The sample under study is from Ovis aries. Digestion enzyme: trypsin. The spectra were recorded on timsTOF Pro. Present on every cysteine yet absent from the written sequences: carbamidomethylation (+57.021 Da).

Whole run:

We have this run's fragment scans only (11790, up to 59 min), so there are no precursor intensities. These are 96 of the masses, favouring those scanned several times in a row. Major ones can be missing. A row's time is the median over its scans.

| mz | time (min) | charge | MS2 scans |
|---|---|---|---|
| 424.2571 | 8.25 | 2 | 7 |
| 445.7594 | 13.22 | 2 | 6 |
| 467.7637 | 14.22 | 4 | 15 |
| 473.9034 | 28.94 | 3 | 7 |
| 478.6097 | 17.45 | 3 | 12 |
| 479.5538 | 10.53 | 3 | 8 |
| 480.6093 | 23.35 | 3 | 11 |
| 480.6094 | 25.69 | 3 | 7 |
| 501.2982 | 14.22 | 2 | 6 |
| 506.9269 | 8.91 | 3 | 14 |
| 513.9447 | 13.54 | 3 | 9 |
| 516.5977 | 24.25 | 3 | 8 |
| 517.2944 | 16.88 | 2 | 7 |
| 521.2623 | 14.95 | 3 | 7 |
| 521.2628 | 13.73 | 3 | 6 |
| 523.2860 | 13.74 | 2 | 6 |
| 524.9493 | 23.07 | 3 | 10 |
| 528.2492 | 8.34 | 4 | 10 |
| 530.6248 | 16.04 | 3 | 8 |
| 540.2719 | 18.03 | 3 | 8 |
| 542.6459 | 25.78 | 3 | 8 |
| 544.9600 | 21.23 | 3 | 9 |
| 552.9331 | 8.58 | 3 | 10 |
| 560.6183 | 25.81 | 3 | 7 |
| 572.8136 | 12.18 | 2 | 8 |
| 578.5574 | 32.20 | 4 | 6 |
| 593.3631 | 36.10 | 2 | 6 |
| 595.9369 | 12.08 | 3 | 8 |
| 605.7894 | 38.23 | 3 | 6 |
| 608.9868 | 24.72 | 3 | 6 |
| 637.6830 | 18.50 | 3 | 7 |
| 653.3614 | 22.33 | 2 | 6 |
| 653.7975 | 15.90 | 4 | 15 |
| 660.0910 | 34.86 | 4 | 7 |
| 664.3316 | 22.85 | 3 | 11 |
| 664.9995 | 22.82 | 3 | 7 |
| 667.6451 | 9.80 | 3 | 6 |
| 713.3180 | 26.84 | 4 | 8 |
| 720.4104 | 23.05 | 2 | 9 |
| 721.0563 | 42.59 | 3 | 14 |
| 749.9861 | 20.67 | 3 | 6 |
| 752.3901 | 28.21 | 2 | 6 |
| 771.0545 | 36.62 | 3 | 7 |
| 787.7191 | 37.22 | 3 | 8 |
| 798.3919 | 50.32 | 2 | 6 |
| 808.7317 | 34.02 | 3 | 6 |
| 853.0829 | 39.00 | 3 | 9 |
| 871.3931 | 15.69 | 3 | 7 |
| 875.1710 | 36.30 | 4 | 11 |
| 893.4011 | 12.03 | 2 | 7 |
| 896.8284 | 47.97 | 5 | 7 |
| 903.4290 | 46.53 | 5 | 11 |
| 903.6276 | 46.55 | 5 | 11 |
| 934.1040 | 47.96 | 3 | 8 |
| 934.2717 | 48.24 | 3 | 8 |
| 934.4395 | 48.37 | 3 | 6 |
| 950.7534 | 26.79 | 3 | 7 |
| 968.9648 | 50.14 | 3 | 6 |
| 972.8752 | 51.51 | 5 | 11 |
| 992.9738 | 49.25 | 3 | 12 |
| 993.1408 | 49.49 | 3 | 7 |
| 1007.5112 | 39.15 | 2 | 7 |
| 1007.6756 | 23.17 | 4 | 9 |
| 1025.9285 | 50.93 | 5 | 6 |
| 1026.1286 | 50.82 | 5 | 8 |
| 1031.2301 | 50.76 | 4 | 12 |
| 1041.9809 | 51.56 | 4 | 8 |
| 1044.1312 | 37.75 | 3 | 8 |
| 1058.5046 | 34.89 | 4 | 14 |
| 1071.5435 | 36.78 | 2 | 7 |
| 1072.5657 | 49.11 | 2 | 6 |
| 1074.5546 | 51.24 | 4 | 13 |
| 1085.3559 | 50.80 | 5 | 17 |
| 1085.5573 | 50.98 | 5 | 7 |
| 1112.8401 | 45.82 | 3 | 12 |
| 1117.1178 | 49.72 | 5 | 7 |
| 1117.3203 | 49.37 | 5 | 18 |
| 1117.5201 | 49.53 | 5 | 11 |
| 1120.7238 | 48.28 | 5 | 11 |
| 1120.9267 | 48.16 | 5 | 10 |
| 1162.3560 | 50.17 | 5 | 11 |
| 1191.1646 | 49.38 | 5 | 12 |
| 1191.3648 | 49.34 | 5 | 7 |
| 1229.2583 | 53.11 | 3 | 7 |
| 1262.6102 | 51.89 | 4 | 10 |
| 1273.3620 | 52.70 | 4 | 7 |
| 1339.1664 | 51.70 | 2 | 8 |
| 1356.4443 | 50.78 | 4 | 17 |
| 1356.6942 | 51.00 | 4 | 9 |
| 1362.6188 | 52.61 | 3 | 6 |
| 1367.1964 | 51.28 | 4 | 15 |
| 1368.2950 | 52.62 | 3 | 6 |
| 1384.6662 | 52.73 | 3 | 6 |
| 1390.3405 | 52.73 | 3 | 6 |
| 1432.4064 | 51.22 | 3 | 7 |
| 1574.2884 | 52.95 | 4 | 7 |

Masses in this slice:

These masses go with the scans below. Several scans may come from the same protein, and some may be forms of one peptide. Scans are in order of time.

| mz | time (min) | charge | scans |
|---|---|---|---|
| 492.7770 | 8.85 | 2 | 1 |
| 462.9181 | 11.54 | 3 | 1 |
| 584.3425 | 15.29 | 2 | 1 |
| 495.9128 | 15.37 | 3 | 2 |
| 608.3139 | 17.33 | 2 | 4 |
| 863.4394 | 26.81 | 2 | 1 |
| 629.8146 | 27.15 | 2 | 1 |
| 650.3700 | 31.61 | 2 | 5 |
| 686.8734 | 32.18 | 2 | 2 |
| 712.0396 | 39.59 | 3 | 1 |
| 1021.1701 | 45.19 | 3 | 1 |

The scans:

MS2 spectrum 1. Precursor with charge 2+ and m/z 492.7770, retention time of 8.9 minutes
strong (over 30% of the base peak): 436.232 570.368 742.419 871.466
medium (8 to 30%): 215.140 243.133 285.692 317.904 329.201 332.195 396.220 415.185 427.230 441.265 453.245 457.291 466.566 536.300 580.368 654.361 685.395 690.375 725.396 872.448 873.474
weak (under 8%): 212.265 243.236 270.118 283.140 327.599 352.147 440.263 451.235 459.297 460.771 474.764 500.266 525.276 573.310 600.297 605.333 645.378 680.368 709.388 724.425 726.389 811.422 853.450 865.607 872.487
Match: IEGDLKGPR, very strong, 99%
Protein: AHNAK nucleoprotein (AHNAK, A0AC11ECI0)
Peak labels:
a2+: 215.140
b2+: 243.133
y5++: 285.692
b4+: 415.185
y8-H2O++: 427.230
y8++: 436.232
y4-NH3+: 440.263
y4+: 457.291
y5+: 570.368
y6+: 685.395
y7-NH3+: 725.396
y7+: 742.419
y8-H2O+: 853.450
y8+: 871.466

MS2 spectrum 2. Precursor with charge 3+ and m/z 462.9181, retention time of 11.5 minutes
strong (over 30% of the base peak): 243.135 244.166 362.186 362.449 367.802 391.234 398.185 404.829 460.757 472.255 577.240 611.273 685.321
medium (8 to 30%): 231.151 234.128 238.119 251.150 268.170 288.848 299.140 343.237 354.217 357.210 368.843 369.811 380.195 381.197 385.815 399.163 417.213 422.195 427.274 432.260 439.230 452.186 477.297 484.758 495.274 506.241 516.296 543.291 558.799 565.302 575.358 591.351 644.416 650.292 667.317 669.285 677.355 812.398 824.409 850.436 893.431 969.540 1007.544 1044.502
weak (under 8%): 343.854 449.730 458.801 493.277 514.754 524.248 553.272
Match: HLESGSGKVTFPK, very strong, 99%
Protein: AHNAK nucleoprotein (AHNAK, A0AC11ECI0)
Peak labels:
y2+: 244.166
b2+: 251.150
b3-H2O+: 362.186
b3+: 380.195
y3+: 391.234
y8++: 432.260
b9-H2O++: 439.230
y9++: 460.757
y10-H2O++: 495.274
b5-H2O+: 506.241
b5+: 524.248
y5+: 591.351
b6+: 611.273
b7-H2O+: 650.292
y10+: 1007.544

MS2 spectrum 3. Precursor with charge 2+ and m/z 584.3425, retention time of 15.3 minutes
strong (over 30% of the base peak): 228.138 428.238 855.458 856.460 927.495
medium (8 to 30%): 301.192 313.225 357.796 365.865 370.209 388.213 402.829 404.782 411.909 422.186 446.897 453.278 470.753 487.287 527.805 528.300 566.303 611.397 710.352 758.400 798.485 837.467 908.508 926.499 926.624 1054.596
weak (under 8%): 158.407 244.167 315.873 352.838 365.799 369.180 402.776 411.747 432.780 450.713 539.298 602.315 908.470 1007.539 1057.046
Match: IKAPGVDVSGPK, very strong, 99%
Protein: AHNAK nucleoprotein (AHNAK, A0AC11ECI0)
Peak labels:
y2+: 244.167
y3+: 301.192
b3+: 313.225
internal PGVD: 369.180
y4-H2O+: 370.209
y4+: 388.213
y9++: 428.238
y5+: 487.287
y11++: 527.805
y6+: 602.315
y8+: 758.400
y9+: 855.458
y9+ 13C: 856.460
y10-H2O+: 908.470
y10+: 926.499
y11+: 1054.596

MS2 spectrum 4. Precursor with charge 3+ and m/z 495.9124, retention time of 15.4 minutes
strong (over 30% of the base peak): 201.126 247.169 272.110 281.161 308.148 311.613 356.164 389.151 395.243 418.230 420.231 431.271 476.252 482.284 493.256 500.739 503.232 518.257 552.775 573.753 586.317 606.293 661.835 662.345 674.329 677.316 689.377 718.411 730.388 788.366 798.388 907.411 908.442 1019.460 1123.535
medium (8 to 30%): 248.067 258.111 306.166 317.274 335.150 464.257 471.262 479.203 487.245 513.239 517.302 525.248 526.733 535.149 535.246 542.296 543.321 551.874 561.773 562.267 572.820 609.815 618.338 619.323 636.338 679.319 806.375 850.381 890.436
Match: YSISKTEAADLCK, very strong, 99%
Protein: CD44 antigen (JEQ12_006459, A0A835ZRT9)
Peak labels:
internal DLC: 389.151
y3+: 420.231
b9++: 476.252
y9++: 518.257
b10-NH3++: 525.248
y4+: 535.246
y10-H2O++: 552.775
y10++: 561.773
y5+: 606.293
y11-NH3++: 609.815
y12++: 661.835
b6-H2O+: 662.345
y6+: 677.316
y7-H2O+: 788.366
y7+: 806.375
y8+: 907.411

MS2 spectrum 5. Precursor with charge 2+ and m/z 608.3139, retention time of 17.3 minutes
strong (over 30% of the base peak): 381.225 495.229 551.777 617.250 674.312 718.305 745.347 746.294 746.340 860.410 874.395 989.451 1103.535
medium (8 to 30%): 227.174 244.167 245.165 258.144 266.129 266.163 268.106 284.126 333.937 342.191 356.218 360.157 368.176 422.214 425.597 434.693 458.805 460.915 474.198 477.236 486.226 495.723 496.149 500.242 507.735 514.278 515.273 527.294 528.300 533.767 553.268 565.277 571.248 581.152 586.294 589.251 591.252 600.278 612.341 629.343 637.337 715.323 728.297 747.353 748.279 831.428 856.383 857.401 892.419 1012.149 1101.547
Match: LLEACTFHKP, very strong, 99%
Protein: Transferrin (TF, A0AC11C3B4)
Peak labels:
b2+: 227.174
y2+: 244.167
b3+: 356.218
y3+: 381.225
y8-H2O++: 486.226
y8++: 495.229
internal TFHK: 514.278
y4+: 528.300
y9++: 551.777
y5+: 629.343
y7+: 860.410
y8+: 989.451

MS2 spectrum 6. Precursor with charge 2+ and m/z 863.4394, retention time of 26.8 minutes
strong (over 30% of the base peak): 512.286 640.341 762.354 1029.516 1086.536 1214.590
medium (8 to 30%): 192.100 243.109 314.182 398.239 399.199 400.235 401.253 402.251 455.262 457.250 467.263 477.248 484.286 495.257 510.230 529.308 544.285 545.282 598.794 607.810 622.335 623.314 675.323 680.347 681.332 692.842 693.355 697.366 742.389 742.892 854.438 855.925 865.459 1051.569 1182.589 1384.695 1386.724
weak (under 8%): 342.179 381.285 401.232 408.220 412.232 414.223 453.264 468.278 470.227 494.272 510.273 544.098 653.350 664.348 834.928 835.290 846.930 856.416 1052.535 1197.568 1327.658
Match: GGQVGLQGPGLSMSGPQR, very strong, 99%
Protein: AHNAK nucleoprotein (AHNAK, A0AC11ECI0)
Peak labels:
b3+: 243.109
a4+: 314.182
b4+: 342.179
internal QVGL: 398.239
b5+: 399.199
y3+: 400.235
y4+: 457.250
a6+: 484.286
b6-H2O+: 494.272
b6-NH3+: 495.257
b6+: 512.286
y5+: 544.285
y12-H2O++: 598.794
y12++: 607.810
b7-H2O+: 622.335
b7-NH3+: 623.314
b7+: 640.341
y13++: 664.348
y6+: 675.323
b8-NH3+: 680.347
y14++: 692.842
b8+: 697.366
y15++: 742.389
y15++ 13C: 742.892
y7+: 762.354
y17++: 834.928
precursor-H2O++: 854.438
y10+: 1029.516
b12+: 1051.569
y11+: 1086.536
b13+: 1182.589
y12-NH3+: 1197.568
y12+: 1214.590
y13+: 1327.658
y14+: 1384.695

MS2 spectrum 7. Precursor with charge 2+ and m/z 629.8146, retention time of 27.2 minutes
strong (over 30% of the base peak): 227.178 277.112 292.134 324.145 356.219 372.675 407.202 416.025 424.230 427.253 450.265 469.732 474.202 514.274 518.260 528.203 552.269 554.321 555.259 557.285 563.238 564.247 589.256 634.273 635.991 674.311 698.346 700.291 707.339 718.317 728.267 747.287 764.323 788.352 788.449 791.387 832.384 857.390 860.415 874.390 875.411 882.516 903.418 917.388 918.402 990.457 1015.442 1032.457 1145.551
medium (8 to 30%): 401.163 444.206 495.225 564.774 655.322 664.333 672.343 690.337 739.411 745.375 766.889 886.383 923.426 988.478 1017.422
Compared with scan 5, this peptide measures about 43.00 Da heavier. Recurring here: that scan's b2+ and b3+. Moved by the same mass: scan 5's y3+ to 424.230, y5+ to 672.343, y7+ to 903.418, y8+ to 1032.457.
Match: LLEACTFHK(+43.01)P, strong, 90%
Protein: Transferrin (TF, A0AC11C3B4)
Peak labels:
b2+: 227.178
b3+: 356.219
y3-NH3+: 407.202
y3+: 424.230
b4+: 427.253
internal LEAC: 474.202
internal TFHK(+43.01): 557.285
y5-NH3+: 655.322
y5+: 672.343
y6+: 832.384
y7-NH3+: 886.383
y7+: 903.418
y8-NH3+: 1015.442
y8+: 1032.457
y9+: 1145.551

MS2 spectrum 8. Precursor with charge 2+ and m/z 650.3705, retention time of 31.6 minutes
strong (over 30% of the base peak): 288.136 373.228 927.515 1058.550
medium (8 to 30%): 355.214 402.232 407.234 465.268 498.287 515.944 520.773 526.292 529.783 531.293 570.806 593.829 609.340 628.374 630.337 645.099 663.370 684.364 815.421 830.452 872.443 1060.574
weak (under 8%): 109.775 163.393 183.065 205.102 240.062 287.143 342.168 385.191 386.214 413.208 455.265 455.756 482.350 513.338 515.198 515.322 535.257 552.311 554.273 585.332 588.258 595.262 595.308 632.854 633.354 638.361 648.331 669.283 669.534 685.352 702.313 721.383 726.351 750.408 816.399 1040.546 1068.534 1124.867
Match: LKMPSLDISAPK, very strong, 99%
Protein: AHNAK nucleoprotein (AHNAK, A0AC11ECI0)
Peak labels:
b3-H2O+: 355.214
b3+: 373.228
y4+: 402.232
y9-NH3++: 455.756
y5-NH3+: 498.287
y5+: 515.322
y10-H2O++: 520.773
y10++: 529.783
y11++: 593.829
y6+: 630.337
y8+: 830.452
y9+: 927.515
y10-H2O+: 1040.546
y10+: 1058.550

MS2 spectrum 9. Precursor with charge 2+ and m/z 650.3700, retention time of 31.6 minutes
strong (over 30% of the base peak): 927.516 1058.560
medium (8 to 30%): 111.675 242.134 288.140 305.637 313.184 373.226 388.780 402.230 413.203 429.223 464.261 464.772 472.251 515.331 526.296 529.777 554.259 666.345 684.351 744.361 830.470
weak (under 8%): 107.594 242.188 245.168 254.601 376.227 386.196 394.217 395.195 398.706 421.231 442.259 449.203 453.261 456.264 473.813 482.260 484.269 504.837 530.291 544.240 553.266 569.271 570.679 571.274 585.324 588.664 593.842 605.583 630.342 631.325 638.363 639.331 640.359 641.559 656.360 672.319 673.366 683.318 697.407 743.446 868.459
Same precursor as scan 8 and at about the same time. Recurring here: that scan's b3+, y4+, y6+, y8+, y9+, y10+ and y10++.
Match: LKMPSLDISAPK, strong, 90%
Protein: AHNAK nucleoprotein (AHNAK, A0AC11ECI0)
Peak labels:
b2+: 242.188
b3+: 373.226
y4+: 402.230
internal PSLD: 413.203
b4-NH3+: 453.261
y9++: 464.261
b9-H2O++: 484.269
y10++: 529.777
y11-NH3++: 585.324
y6+: 630.342
y8+: 830.470
y9+: 927.516
y10+: 1058.560

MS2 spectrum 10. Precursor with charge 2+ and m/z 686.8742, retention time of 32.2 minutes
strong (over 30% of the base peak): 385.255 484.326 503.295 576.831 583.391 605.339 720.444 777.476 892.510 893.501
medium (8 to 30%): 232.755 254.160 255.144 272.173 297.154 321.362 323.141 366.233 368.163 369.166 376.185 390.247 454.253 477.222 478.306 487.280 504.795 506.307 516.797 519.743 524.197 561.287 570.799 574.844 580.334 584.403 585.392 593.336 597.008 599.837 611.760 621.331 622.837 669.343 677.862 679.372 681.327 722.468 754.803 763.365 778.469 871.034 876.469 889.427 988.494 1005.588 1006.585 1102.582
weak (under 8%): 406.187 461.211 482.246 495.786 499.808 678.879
Match: YGFIDGHVVIPR, very strong, 99%
Protein: CD44 antigen (JEQ12_006459, A0A835ZRT9)
Peak labels:
y2-NH3+: 255.144
y2+: 272.173
b3+: 368.163
y3+: 385.255
y4+: 484.326
y9++: 503.295
y10++: 576.831
y5+: 583.391
y11++: 605.339
precursor-H2O++: 677.862
y6+: 720.444
y7+: 777.476
b8+: 889.427
y8+: 892.510
b9+: 988.494
y9+: 1005.588

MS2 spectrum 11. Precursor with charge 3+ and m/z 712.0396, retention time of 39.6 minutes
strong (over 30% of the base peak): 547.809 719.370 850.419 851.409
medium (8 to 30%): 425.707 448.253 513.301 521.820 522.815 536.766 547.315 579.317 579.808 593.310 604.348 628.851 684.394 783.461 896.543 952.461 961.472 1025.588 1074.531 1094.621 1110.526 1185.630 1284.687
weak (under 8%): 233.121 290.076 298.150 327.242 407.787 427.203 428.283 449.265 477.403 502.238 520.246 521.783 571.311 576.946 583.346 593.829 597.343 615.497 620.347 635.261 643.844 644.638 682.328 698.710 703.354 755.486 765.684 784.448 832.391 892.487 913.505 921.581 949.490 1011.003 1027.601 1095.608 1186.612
Match: LVDDKLVLECVMN(+0.98)GVTATR, strong, 90%
Protein: Adipocyte fatty acid-binding protein 4 (FABP4, A9YUY8)
Peak labels:
y8++: 425.707
y4+: 448.253
internal VLEC: 502.238
b9++: 513.301
y5+: 547.315
b5+: 571.311
b10++: 593.310
y6+: 604.348
b6+: 684.394
y7+: 719.370
b7+: 783.461
y8-H2O+: 832.391
y8+: 850.419
b8+: 896.543
y9+: 949.490
y17-H2O++: 952.461
y17++: 961.472
y18++: 1011.003
b9+: 1025.588
b10+: 1185.630
b11+: 1284.687

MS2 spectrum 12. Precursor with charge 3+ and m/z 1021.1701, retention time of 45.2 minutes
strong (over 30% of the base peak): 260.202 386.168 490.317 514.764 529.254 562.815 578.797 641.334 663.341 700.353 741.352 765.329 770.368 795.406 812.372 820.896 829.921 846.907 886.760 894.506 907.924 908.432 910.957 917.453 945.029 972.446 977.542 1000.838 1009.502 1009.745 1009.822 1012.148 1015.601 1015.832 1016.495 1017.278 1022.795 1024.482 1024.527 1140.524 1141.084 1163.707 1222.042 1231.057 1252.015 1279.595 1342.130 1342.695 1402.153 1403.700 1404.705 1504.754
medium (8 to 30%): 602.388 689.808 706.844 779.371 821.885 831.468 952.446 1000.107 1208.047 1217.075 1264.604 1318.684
Match: SVEDLRNNVESVSQTSSSTFEYITQLK, weak, 60%
Protein: Fibrinogen beta chain (JEQ12_007054, A0A836CUX2), if the peptide is right
Peak labels:
y2+: 260.202
y5+: 602.388
b6+: 700.353
b13-NH3++: 706.844
b14-H2O++: 770.368
b14++: 779.371
b15-H2O++: 820.896
y7+: 894.506
b17-H2O++: 907.924
b17-NH3++: 908.432
b9-H2O+: 1009.502
y8-NH3+: 1024.527
b21-NH3++: 1140.524
b22-NH3++: 1222.042
y12+: 1403.700
y12+ 13C: 1404.705
y13+: 1504.754

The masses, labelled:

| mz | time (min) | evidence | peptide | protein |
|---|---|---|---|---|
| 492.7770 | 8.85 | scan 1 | IEGDLKGPR | AHNAK |
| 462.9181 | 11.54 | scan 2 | HLESGSGKVTFPK | AHNAK |
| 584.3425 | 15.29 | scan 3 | IKAPGVDVSGPK | AHNAK |
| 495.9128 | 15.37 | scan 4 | YSISKTEAADLCK | CD44 antigen (A0A835ZRT9) |
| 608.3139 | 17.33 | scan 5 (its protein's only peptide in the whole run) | LLEACTFHKP | Transferrin (A0AC11C3B4) (rests on one peptide) |
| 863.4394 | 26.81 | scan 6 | GGQVGLQGPGLSMSGPQR | AHNAK |
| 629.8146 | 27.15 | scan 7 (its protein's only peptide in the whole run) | LLEACTFHK(+43.01)P | Transferrin (A0AC11C3B4) (rests on one peptide) |
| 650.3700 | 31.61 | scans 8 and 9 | LKMPSLDISAPK | AHNAK |
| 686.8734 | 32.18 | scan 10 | YGFIDGHVVIPR | CD44 antigen (A0A835ZRT9) |
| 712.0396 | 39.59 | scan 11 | LVDDKLVLECVMN(+0.98)GVTATR | FABP4 |
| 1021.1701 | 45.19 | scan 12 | SVEDLRNNVESVSQTSSSTFEYITQLK (uncertain) | Fibrinogen beta chain (A0A836CUX2), if the peptide is right |

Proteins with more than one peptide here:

- Scans 1, 2, 3, 6, 8 and 9: 5 peptides of AHNAK nucleoprotein (AHNAK, A0AC11ECI0). These scans cover residues 4834-4845, 5075-5095 and 5568-5598 of its 5828 residues.
- Scans 4 and 10: 2 peptides of CD44 antigen (JEQ12_006459, A0A835ZRT9). These scans cover residues 156-168 and 193-204 of its 829 residues.